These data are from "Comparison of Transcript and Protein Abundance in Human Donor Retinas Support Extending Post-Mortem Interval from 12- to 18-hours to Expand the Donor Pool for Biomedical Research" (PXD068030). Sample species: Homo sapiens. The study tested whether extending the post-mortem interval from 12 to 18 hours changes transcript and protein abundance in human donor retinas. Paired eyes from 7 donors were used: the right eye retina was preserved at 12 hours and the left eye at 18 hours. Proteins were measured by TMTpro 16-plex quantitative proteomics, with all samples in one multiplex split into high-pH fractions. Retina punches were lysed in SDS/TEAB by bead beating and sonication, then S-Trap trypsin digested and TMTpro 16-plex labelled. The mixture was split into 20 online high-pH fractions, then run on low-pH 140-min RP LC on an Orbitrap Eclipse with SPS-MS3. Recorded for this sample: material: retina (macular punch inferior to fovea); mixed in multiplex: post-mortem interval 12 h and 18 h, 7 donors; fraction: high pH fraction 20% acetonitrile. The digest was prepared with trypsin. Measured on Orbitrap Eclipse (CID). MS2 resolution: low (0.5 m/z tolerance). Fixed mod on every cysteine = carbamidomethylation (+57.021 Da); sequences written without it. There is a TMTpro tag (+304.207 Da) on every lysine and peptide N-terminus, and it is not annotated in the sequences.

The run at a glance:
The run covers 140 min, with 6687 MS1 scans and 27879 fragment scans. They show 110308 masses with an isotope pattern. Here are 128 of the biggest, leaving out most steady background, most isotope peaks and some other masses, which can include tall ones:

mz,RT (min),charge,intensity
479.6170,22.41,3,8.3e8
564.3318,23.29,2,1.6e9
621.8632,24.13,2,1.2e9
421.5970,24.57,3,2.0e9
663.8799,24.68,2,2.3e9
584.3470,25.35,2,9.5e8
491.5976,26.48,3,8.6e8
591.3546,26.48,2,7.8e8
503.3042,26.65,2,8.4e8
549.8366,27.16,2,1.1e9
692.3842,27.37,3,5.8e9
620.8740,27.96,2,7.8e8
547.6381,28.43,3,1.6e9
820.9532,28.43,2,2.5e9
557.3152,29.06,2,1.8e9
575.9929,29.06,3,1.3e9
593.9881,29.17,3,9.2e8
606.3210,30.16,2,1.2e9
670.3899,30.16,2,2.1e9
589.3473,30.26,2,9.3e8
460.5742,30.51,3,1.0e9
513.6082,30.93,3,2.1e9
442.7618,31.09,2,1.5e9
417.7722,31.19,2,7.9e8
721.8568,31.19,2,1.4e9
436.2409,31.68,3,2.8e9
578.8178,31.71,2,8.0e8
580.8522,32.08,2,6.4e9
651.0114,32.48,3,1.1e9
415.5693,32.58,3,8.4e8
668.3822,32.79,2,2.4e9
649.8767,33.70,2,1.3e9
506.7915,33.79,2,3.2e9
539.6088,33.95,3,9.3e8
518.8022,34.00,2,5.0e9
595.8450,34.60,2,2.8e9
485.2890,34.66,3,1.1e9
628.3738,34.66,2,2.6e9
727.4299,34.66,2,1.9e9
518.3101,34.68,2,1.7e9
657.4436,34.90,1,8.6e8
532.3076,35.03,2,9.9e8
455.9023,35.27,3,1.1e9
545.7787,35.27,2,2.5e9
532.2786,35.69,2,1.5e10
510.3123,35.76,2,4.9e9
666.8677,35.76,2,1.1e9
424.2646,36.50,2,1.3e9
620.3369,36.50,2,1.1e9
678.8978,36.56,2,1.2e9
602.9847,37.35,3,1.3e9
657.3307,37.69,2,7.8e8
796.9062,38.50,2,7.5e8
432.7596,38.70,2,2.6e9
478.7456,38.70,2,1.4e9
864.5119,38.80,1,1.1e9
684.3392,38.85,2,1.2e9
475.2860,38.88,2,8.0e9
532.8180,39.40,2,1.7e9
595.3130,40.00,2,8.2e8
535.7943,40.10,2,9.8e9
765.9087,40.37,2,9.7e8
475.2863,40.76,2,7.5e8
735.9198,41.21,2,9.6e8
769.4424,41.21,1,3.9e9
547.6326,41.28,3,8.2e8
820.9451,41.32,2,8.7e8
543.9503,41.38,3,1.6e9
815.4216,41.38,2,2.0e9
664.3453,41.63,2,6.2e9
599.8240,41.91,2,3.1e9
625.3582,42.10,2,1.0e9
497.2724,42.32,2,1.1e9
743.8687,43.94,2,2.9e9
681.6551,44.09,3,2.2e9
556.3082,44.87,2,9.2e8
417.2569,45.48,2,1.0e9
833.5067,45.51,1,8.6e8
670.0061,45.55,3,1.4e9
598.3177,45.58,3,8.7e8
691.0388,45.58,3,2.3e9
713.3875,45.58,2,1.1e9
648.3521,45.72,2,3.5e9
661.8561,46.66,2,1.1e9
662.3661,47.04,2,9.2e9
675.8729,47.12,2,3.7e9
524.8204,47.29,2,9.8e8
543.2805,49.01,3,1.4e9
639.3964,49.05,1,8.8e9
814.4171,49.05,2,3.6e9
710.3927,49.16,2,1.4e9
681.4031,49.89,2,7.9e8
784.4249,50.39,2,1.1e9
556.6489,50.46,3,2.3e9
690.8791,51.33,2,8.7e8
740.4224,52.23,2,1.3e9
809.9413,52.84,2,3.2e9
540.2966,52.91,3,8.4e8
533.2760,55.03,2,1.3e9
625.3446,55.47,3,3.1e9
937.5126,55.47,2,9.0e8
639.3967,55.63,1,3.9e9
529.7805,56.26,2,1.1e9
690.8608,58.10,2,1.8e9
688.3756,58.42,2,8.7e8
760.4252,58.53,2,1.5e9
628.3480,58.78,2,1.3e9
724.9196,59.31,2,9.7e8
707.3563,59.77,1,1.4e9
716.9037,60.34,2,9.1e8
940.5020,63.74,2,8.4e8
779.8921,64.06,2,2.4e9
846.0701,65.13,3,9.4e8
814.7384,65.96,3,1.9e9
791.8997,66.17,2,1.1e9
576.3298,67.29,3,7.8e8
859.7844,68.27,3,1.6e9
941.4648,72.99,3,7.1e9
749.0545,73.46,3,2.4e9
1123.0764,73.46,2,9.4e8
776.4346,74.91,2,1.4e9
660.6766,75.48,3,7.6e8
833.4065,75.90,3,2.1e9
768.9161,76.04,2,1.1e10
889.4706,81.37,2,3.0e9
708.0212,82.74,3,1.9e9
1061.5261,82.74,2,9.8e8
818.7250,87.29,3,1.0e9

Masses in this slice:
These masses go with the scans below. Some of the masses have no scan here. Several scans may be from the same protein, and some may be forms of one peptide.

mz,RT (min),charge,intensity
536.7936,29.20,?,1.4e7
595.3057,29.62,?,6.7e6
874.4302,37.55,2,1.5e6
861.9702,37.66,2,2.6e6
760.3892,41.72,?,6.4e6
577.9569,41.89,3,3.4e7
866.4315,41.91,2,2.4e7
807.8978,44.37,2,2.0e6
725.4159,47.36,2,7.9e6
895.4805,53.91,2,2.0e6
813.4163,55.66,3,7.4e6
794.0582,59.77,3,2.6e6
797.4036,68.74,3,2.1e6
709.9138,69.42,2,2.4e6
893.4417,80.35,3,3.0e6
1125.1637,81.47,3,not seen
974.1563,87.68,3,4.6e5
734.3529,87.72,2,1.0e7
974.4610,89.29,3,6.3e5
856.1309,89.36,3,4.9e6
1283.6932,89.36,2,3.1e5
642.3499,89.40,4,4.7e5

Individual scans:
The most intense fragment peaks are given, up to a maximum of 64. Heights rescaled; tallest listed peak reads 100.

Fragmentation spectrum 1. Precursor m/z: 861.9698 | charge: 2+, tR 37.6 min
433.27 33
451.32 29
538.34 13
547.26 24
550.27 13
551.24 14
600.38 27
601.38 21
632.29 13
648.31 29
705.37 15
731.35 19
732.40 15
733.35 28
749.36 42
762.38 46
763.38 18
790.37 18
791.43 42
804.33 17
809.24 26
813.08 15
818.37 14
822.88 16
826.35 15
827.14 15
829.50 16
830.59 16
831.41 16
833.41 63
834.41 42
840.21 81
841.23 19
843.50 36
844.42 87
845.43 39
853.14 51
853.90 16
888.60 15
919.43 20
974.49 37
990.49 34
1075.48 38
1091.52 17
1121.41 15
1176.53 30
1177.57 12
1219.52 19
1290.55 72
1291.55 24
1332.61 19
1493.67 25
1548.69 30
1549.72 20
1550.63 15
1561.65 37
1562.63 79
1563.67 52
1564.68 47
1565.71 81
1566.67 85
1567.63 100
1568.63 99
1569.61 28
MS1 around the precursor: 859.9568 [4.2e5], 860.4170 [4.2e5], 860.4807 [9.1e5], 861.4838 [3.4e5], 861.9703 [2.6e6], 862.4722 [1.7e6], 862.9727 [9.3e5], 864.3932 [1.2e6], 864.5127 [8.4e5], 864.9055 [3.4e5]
Call: QNTTLGATQLSER [high]
Ions assigned: y5 at 632.29 | y6 at 733.35 | y7 at 804.33 | y9 at 974.49 | y10 at 1075.48 | y10 2+ at 538.34 | y11 at 1176.53 | y12 at 1290.55 | b1 at 433.27 | b2 at 547.26 | b3 at 648.31 | b4 at 749.36 | b6 at 919.43 | b7 at 990.49 | b8 at 1091.52 | b9 at 1219.52 | b10 at 1332.61 | b12 at 1548.69 | b4-H2O at 731.35 | b5-H2O at 844.42 | precursor-H2O 2+ at 853.14 | b5-H2O M+1 at 845.43 | y11 M+1 at 1177.57 | y12 M+1 at 1291.55 | b12 M+1 at 1549.72

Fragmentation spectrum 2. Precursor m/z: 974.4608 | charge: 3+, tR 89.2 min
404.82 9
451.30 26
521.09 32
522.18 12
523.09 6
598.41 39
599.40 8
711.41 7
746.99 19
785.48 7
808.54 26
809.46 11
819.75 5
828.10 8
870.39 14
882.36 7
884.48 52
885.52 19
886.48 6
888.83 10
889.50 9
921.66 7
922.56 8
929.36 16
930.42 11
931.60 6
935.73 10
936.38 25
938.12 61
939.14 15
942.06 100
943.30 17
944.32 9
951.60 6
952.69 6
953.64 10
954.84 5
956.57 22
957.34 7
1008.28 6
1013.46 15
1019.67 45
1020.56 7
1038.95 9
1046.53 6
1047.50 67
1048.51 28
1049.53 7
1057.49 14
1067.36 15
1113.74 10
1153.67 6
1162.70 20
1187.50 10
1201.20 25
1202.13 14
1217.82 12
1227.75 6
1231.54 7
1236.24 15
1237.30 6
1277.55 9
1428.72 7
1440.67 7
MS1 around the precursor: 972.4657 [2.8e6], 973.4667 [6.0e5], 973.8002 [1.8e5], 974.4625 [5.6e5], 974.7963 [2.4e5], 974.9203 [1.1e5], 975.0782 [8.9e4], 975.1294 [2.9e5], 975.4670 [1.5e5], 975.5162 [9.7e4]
Call: DSDYVYPSLES[+79.9663]DEDNPIFK [fairly high]; or DSDYVYPS[+79.9663]LESDEDNPIFK [very low]
Ions assigned, taking the likeliest candidate: y1 at 451.30 | y2 at 598.41 | y3 at 711.41 | y4 at 808.54 | y4 2+ at 404.82 | y5 at 922.56 | y12 2+ at 889.50 | y13 2+ at 938.12 | y14 2+ at 1019.67 | b4 at 785.48 | b5 at 884.48 | b6 at 1047.50 | b8 at 1231.54 | b17 2+ at 1162.70 | b18 2+ at 1236.24 | b14-H3PO4 2+ at 951.60 | b17-H3PO4 2+ at 1113.74 | b17-H2O 2+ at 1153.67 | precursor-H3PO4 3+ at 942.06 | y2 M+1 at 599.40 | y4 M+1 at 809.46 | b5 M+1 at 885.52 | b6 M+1 at 1048.51

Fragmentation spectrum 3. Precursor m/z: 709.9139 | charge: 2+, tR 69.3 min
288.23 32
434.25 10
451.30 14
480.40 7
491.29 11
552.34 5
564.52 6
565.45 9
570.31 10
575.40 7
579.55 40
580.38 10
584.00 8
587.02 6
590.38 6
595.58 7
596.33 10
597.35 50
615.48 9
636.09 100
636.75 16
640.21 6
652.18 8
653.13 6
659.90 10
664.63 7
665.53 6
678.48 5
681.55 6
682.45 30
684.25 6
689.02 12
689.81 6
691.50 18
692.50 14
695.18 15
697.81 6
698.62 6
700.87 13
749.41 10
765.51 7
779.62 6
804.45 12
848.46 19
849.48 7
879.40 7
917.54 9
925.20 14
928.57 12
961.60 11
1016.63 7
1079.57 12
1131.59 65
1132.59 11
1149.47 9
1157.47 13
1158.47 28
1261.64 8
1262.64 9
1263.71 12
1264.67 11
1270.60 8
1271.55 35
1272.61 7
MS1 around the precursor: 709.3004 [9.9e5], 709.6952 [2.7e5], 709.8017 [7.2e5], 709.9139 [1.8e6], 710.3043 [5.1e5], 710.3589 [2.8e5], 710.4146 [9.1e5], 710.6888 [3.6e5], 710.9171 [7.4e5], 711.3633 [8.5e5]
Call: ADVDVIVDLR [fairly high]
Ions assigned: y2 at 288.23 | y5 at 615.48 | y8 at 928.57 | b2 at 491.29 | b3 at 590.38 | b5 at 804.45 | b6 at 917.54 | b7 at 1016.63 | b8 at 1131.59 | y5-H2O at 597.35 | precursor-H2O 2+ at 700.87 | b8 M+1 at 1132.59

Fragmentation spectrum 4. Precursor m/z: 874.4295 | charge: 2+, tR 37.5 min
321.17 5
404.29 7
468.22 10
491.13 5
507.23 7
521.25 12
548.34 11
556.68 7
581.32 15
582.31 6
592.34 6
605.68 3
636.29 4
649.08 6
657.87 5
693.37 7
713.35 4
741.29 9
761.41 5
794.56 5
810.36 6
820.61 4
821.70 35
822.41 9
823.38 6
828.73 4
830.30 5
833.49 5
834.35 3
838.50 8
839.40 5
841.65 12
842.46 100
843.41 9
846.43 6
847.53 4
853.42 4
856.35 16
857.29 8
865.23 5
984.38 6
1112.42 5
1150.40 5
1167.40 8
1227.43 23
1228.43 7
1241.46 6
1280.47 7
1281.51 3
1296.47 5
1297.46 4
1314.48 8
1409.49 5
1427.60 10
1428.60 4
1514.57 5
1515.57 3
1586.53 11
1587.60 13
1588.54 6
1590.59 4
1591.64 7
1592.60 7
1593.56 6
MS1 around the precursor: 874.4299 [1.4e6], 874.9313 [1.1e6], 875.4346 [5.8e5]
Call: SDGQMPDDM[+15.9949]K [medium]; or SDGQM[+15.9949]PDDMK [very low]
Ions assigned, taking the likeliest candidate: y3 at 713.35 | y8 at 1241.46 | b2 at 507.23 | b8 at 1150.40 | y2-NH3 at 581.32 | y4-H2O at 810.36 | b9-NH3 at 1280.47 | y2-NH3 M+1 at 582.31 | b9-NH3 M+1 at 1281.51

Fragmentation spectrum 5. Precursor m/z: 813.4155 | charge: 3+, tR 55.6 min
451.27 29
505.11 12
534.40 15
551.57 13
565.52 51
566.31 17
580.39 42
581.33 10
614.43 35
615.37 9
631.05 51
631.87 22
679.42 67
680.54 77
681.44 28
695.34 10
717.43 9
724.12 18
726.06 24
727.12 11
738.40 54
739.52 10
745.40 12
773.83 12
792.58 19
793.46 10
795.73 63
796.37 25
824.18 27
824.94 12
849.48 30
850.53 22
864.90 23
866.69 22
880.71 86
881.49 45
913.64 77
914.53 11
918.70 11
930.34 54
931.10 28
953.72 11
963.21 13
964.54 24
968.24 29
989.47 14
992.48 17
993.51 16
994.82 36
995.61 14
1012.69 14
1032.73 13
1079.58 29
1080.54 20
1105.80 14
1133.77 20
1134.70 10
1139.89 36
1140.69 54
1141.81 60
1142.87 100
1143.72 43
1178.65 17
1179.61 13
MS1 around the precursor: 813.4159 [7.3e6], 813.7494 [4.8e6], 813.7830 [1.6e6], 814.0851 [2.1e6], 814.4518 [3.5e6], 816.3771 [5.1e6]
Call: NDANCIHMVDN[+0.9840]GIVEK [fairly high]
Ions assigned: y1 at 451.27 | y2 at 580.39 | y3 at 679.42 | y4 at 792.58 | y5 at 849.48 | y6 at 964.54 | y7 at 1079.58 | y8 at 1178.65 | y10 2+ at 724.12 | b2 at 534.40 | b6 at 992.48 | b7 2+ at 565.52 | b8 2+ at 631.05 | b9 2+ at 680.54 | b11 2+ at 795.73 | b12 2+ at 824.18 | b13 2+ at 880.71 | b14 2+ at 930.34 | b15 2+ at 994.82 | y2 M+1 at 581.33 | y4 M+1 at 793.46 | y7 M+1 at 1080.54 | y8 M+1 at 1179.61

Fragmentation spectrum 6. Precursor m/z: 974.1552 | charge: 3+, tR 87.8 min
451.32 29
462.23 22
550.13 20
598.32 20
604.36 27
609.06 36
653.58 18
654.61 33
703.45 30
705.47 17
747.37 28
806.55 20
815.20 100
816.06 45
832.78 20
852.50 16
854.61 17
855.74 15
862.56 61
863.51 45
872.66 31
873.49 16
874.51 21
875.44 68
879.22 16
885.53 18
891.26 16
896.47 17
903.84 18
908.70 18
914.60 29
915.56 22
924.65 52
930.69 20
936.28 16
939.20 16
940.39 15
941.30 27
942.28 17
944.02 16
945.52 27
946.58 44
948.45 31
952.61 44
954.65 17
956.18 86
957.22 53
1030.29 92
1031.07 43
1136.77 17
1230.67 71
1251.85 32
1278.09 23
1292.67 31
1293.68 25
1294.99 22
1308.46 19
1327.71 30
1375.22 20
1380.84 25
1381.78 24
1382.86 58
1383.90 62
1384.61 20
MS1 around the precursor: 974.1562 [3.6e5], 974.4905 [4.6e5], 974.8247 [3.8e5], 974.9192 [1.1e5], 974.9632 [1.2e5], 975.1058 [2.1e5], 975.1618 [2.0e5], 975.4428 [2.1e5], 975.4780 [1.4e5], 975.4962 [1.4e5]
Call: DTILDWEDSLPDRDLALADEASR [high]
Ions assigned: y4 at 462.23 | y9 at 945.52 | y11 2+ at 609.06 | y15 2+ at 815.20 | y16 2+ at 872.66 | y18 2+ at 1030.29 | b4 at 747.37 | b5 at 862.56 | b8 at 1292.67 | b20 2+ at 1294.99 | b8 M+1 at 1293.68

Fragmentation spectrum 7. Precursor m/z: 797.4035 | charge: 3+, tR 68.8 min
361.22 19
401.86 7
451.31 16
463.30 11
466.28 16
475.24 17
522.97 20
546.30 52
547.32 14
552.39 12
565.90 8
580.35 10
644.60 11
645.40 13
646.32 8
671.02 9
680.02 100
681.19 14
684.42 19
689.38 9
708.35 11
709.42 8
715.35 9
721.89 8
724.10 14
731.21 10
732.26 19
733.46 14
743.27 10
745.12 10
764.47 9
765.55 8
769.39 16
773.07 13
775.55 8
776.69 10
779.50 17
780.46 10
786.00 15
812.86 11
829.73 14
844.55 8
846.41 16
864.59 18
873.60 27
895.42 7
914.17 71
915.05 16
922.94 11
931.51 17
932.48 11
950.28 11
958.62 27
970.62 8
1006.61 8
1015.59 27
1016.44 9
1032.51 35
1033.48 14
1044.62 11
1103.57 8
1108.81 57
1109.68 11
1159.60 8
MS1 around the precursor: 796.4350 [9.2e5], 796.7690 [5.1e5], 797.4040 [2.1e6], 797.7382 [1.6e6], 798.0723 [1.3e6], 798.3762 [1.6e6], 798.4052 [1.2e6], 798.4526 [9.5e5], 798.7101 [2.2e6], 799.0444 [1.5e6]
Call: SAPELELDQAGENSVANWR [high]
Ions assigned: y2 at 361.22 | y3 at 475.24 | y4 at 546.30 | y5 at 645.40 | y6 at 732.26 | y7 at 846.41 | y9 at 1032.51 | y10 at 1103.57 | y10 2+ at 552.39 | b2 at 463.30 | b4 at 689.38 | b5 2+ at 401.86 | b6 at 931.51 | b7 at 1044.62 | b8 at 1159.60 | b9 2+ at 644.60 | b10 2+ at 680.02 | b11 2+ at 708.35 | b12 2+ at 773.07 | b14 2+ at 873.60 | b15 2+ at 922.94 | b16 2+ at 958.62 | b17 2+ at 1015.59 | b18 2+ at 1108.81 | y6-NH3 at 715.35 | b10-H2O 2+ at 671.02 | b14-H2O 2+ at 864.59 | b15-H2O 2+ at 914.17 | b17-H2O 2+ at 1006.61 | y4 M+1 at 547.32 | b6 M+1 at 932.48 | y9 M+1 at 1033.48

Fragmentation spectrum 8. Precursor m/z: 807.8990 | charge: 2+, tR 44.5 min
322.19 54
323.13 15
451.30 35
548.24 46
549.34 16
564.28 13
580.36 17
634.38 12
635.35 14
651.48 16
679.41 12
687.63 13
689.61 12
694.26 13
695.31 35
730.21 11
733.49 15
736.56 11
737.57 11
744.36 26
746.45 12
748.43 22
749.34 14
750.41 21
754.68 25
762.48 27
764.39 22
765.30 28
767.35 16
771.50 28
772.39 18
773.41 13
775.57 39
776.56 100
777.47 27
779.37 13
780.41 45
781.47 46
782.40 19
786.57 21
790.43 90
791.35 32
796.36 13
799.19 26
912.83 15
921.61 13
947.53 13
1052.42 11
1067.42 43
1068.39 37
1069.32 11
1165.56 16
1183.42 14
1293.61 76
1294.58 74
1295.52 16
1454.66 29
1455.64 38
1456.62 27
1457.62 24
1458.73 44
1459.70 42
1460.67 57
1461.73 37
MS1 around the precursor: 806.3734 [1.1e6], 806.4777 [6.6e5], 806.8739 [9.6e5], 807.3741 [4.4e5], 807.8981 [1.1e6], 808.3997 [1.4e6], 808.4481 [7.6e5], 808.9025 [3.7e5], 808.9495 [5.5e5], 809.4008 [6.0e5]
Call: QDSLAQCADFR [high]
Ions assigned: y2 at 322.19 | y6 at 796.36 | y9 at 1067.42 | b2 at 548.24 | b3 at 635.35 | b4 at 748.43 | b6 at 947.53 | b9 at 1293.61 | y6-NH3 at 779.37 | y10-NH3 at 1165.56 | b4-H2O at 730.21 | precursor-H2O 2+ at 799.19 | b2 M+1 at 549.34 | y9 M+1 at 1068.39 | b9 M+1 at 1294.58

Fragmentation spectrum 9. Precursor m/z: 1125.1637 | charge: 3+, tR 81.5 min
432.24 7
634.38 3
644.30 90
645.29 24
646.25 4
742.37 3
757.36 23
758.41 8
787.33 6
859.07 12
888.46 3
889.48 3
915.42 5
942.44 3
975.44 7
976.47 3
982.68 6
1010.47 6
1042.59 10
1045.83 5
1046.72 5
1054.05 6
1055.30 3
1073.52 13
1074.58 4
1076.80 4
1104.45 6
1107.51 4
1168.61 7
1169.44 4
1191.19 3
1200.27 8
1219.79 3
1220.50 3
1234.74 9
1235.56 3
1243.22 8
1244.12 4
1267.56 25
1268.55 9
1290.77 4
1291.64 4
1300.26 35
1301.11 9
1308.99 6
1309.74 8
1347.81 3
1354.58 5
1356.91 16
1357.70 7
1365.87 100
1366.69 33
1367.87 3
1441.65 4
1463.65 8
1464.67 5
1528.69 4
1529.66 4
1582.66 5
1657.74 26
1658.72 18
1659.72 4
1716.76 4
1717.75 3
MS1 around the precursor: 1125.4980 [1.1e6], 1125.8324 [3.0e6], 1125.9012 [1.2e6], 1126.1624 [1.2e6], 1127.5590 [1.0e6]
Call: ENCCNWVSSSEPLDTSVESMLPDCPR [high]
Ions assigned: y3 at 432.24 | y5 at 644.30 | y6 at 757.36 | y7 at 888.46 | y8 at 975.44 | y9 at 1104.45 | y15 at 1716.76 | y15 2+ at 859.07 | y18 2+ at 1010.47 | y19 2+ at 1054.05 | b6 at 1168.61 | b7 at 1267.56 | b8 at 1354.58 | b9 at 1441.65 | b10 at 1528.69 | b11 at 1657.74 | b15 2+ at 1042.59 | b18 2+ at 1200.27 | b20 2+ at 1308.99 | b21 2+ at 1365.87 | b18-H2O 2+ at 1191.19 | b19-H2O 2+ at 1234.74 | b20-H2O 2+ at 1300.26 | b21-H2O 2+ at 1356.91 | y5 M+1 at 645.29 | y6 M+1 at 758.41 | y8 M+1 at 976.47 | b6 M+1 at 1169.44 | b7 M+1 at 1268.55 | b10 M+1 at 1529.66 | b11 M+1 at 1658.72 | y15 M+1 at 1717.75

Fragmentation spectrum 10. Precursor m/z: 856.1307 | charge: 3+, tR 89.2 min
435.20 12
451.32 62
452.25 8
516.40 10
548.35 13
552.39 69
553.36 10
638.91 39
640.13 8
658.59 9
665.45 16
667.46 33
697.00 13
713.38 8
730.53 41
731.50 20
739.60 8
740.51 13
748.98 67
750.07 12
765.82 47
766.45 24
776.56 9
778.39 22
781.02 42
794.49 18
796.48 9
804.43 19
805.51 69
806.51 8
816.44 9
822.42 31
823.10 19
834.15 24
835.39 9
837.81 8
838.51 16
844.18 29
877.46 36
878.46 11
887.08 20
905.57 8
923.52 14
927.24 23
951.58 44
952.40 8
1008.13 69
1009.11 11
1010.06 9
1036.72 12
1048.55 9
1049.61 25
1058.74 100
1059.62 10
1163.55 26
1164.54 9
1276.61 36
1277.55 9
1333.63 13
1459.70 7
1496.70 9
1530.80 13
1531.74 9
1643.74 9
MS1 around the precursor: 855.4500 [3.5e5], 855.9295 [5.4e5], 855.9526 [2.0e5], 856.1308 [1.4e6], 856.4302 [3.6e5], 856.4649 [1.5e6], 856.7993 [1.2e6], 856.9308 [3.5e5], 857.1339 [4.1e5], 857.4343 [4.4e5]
Call: SDALIDEDPQAALEELTK [high]
Ions assigned: y1 at 451.32 | y2 at 552.39 | y3 at 665.45 | y4 at 794.49 | y5 at 923.52 | y6 at 1036.72 | b5 at 804.43 | b7 at 1048.55 | b8 at 1163.55 | b11 at 1459.70 | b11 2+ at 730.53 | b12 at 1530.80 | b12 2+ at 765.82 | b13 at 1643.74 | b13 2+ at 822.42 | b14 2+ at 887.08 | b15 2+ at 951.58 | b16 2+ at 1008.13 | b17 2+ at 1058.74 | y5-H2O at 905.57 | b17-H2O 2+ at 1049.61 | y4-H2O or a5 at 776.56 | y1 M+1 at 452.25 | y2 M+1 at 553.36 | b8 M+1 at 1164.54 | b12 M+1 at 1531.74

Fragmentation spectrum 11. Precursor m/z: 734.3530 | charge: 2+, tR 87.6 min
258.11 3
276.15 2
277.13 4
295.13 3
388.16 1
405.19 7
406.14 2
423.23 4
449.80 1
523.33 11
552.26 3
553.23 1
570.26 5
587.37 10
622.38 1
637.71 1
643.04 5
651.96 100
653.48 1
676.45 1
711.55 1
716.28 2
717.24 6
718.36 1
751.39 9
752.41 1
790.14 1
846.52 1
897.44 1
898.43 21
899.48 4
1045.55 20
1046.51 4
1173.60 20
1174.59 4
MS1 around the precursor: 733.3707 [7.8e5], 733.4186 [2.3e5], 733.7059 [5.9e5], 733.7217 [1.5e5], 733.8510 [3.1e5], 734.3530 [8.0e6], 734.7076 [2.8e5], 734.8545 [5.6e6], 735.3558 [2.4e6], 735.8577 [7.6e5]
Call: TDTEFFQEF [high]
Ions assigned: y2 at 295.13 | y3 at 423.23 | y4 at 570.26 | y5 at 717.24 | b3 at 622.38 | b4 at 751.39 | b5 at 898.43 | b6 at 1045.55 | b7 at 1173.60 | y2-H2O at 277.13 | y3-H2O at 405.19 | y4-H2O at 552.26 | y5 M+1 at 718.36 | b4 M+1 at 752.41 | b5 M+1 at 899.48 | b6 M+1 at 1046.51 | b7 M+1 at 1174.59

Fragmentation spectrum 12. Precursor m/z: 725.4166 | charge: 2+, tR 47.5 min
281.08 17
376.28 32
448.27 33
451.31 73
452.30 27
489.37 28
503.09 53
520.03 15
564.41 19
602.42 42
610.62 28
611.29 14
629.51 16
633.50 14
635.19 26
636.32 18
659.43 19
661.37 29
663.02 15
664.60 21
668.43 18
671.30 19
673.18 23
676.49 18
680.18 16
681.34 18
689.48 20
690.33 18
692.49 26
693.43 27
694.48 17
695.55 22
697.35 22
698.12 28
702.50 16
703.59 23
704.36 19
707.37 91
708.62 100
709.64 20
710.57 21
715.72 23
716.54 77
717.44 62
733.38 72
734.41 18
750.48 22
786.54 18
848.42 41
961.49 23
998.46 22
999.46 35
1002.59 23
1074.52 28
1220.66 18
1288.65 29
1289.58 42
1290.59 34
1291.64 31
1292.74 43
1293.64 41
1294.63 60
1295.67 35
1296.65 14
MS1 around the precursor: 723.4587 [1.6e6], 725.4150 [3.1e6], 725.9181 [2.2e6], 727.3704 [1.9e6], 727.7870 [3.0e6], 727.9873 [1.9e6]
Call: AIIDGVESVSR [high]
Ions assigned: y4 at 448.27 | y6 at 676.49 | y7 at 733.38 | y8 at 848.42 | y9 at 961.49 | y10 at 1074.52 | b1 at 376.28 | b2 at 489.37 | b3 at 602.42 | b7 at 1002.59 | a4 at 689.48 | precursor-H2O 2+ at 716.54 | y7 M+1 at 734.41

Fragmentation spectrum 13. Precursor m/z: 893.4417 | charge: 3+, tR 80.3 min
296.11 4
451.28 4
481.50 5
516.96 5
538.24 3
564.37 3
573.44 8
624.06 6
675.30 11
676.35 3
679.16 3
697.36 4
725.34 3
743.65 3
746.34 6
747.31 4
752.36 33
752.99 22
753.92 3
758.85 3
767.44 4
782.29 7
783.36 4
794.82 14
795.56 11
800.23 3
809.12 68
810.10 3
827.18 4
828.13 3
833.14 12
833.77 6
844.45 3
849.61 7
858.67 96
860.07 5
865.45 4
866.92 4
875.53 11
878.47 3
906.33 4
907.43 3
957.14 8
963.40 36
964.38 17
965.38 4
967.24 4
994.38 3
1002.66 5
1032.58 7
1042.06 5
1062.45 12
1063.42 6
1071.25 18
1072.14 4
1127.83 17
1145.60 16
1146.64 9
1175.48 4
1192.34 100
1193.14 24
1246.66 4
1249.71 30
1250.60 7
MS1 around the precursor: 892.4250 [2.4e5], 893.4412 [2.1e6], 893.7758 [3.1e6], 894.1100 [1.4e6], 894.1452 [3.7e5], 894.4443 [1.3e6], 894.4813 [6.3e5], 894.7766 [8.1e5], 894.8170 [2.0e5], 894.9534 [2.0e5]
Call: QLGDNEAITQEIVGCAHLENY [high]
Ions assigned: y2 at 296.11 | y4 at 538.24 | y5 at 675.30 | y6 at 746.34 | y7 at 906.33 | y8 at 963.40 | y9 at 1062.45 | y10 at 1175.48 | y13 2+ at 767.44 | b7 at 1032.58 | b8 at 1145.60 | b8 2+ at 573.44 | b9 at 1246.66 | b11 2+ at 752.36 | b12 2+ at 809.12 | b13 2+ at 858.67 | b16 2+ at 1002.66 | b17 2+ at 1071.25 | b18 2+ at 1127.83 | b19 2+ at 1192.34 | y5 M+1 at 676.35 | y6 M+1 at 747.31 | y8 M+1 at 964.38 | y9 M+1 at 1063.42 | b8 M+1 at 1146.64

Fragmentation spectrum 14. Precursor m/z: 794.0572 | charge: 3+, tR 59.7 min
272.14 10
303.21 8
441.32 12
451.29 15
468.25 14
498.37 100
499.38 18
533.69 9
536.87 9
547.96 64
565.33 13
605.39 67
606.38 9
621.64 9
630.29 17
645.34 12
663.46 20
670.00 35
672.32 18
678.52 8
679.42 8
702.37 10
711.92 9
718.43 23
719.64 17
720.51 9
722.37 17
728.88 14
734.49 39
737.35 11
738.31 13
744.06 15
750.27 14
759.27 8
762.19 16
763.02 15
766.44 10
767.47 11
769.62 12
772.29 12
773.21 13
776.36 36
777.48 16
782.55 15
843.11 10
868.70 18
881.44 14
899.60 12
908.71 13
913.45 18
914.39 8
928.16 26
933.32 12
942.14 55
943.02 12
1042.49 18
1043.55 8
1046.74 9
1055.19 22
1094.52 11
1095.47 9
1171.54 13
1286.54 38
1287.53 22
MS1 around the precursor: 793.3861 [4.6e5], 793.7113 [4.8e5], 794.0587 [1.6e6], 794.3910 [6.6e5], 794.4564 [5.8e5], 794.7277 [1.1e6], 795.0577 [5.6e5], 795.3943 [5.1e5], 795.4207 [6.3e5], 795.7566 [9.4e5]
Call: YHIYNVN[+0.9840]EENPGFPEPR [fairly high]
Ions assigned: y2 at 272.14 | y5 at 645.34 | y6 at 702.37 | y8 at 913.45 | y9 at 1042.49 | y10 at 1171.54 | y11 at 1286.54 | y13 2+ at 750.27 | b1 at 468.25 | b2 2+ at 303.21 | b3 at 718.43 | b4 at 881.44 | b4 2+ at 441.32 | b6 2+ at 547.96 | b8 2+ at 670.00 | b9 2+ at 734.49 | b12 2+ at 868.70 | b13 2+ at 942.14 | b15 2+ at 1055.19 | b10-H2O 2+ at 782.55 | y4 or b5 2+ at 498.37 | b2 or b7 2+ at 605.39 | b6 or b16-H2O 2+ at 1094.52 | y8 M+1 at 914.39 | y9 M+1 at 1043.55 | y11 M+1 at 1287.53

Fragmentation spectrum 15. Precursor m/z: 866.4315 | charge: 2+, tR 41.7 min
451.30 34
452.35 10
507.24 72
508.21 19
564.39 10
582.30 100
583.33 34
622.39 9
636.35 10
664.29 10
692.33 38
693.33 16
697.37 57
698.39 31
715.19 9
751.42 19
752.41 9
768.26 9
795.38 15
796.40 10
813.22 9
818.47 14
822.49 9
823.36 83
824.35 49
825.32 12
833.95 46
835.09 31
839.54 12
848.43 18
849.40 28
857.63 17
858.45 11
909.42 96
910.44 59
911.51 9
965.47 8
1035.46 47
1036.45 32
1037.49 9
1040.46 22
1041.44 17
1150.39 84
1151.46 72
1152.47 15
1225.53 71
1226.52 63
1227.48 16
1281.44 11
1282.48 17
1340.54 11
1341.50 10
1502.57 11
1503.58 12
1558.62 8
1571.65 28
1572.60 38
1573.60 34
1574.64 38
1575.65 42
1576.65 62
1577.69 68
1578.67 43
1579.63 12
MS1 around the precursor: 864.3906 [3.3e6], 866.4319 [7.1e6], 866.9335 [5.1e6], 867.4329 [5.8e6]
Call: SDGQMPDDMK [high]
Ions assigned: y1 at 451.30 | y2 at 582.30 | y3 at 697.37 | y5 at 909.42 | y6 at 1040.46 | y8 at 1225.53 | y9 at 1340.54 | b2 at 507.24 | b4 at 692.33 | b5 at 823.36 | b7 at 1035.46 | b8 at 1150.39 | b9 at 1281.44 | a4 at 664.29 | b3 or y2-H2O at 564.39 | y4-NH3 or a5 at 795.38 | precursor-H2O 2+ at 857.63 | y1 M+1 at 452.35 | b2 M+1 at 508.21 | y2 M+1 at 583.33 | b4 M+1 at 693.33 | y3 M+1 at 698.39 | b5 M+1 at 824.35 | y5 M+1 at 910.44 | b7 M+1 at 1036.45 | y6 M+1 at 1041.44 | b8 M+1 at 1151.46 | y8 M+1 at 1226.52 | y9 M+1 at 1341.50

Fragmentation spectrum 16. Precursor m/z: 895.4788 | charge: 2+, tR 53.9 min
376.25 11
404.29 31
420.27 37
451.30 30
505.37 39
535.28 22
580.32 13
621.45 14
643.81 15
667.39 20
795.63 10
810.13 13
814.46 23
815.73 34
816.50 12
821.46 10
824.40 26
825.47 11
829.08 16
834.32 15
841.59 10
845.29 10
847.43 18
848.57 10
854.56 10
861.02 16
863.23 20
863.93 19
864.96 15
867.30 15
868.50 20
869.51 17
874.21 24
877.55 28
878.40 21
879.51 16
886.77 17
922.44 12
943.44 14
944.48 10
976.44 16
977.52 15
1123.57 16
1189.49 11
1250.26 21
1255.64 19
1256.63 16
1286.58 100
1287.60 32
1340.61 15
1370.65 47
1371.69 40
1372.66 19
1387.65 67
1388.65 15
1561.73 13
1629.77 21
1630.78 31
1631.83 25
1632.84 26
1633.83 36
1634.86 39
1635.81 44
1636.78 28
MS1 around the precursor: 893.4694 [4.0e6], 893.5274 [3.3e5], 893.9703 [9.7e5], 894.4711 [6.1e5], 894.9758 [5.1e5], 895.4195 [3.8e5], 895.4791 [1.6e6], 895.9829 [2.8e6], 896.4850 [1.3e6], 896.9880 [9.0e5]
Call: N[+0.9840]DVNVEFSEK [high]
Ions assigned: y1 at 451.30 | y2 at 580.32 | y3 at 667.39 | y4 at 814.46 | y5 at 943.44 | y8 at 1255.64 | y9 at 1370.65 | b1 at 420.27 | b2 at 535.28 | b5 at 847.43 | b6 at 976.44 | b7 at 1123.57 | precursor-H2O 2+ at 886.77 | b5 M+1 at 848.57 | y5 M+1 at 944.48 | y8 M+1 at 1256.63 | y9 M+1 at 1371.69

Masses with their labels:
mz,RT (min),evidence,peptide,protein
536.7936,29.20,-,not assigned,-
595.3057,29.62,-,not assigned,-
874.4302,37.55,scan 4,SDGQMPDDM[+15.9949]K (site uncertain),GRK1
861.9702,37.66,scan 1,QNTTLGATQLSER,PI4KA
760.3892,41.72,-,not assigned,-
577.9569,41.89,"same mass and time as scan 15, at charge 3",SDGQMPDDMK,GRK1
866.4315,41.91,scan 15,SDGQMPDDMK,GRK1
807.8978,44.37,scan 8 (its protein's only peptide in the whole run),QDSLAQCADFR,HIRA (rests on one peptide)
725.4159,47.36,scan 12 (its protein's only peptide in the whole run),AIIDGVESVSR,PTPRZ1 (rests on one peptide)
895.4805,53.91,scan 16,N[+0.9840]DVNVEFSEK,SUGT1
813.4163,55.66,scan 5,NDANCIHMVDN[+0.9840]GIVEK,RAP1GDS1
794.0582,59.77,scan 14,YHIYNVN[+0.9840]EENPGFPEPR,GRK1
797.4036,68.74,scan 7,SAPELELDQAGENSVANWR,PI4KA
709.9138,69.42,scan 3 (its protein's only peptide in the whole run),ADVDVIVDLR,TRAPPC8 (rests on one peptide)
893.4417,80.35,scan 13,QLGDNEAITQEIVGCAHLENY,VTA1
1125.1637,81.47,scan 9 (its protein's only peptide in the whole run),ENCCNWVSSSEPLDTSVESMLPDCPR,ARB2A (rests on one peptide)
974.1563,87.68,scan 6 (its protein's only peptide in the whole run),DTILDWEDSLPDRDLALADEASR,SIRT6 (rests on one peptide)
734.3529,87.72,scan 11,TDTEFFQEF,GRK1
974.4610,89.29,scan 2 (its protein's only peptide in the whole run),DSDYVYPSLES[+79.9663]DEDNPIFK (site uncertain),PHF2 (rests on one peptide)
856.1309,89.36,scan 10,SDALIDEDPQAALEELTK,SUGT1
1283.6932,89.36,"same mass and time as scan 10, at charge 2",SDALIDEDPQAALEELTK,SUGT1
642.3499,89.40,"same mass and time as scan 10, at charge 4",SDALIDEDPQAALEELTK,SUGT1

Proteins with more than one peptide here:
- Scans 1 and 7: 2 peptides of Phosphatidylinositol 4-kinase alpha (PI4KA, P42356). These scans cover residues 1116-1128 and 1511-1529 of its 2102 residues.
- Scans 4, 11, 14 and 15: 3 peptides of Rhodopsin kinase GRK1 (GRK1, Q15835). These scans cover residues 277-293, 501-509 and 536-545 of its 563 residues.
- Scans 10 and 16: 2 peptides of Protein SGT1 homolog (SUGT1, Q9Y2Z0). These scans cover residues 19-36 and 195-204 of its 365 residues.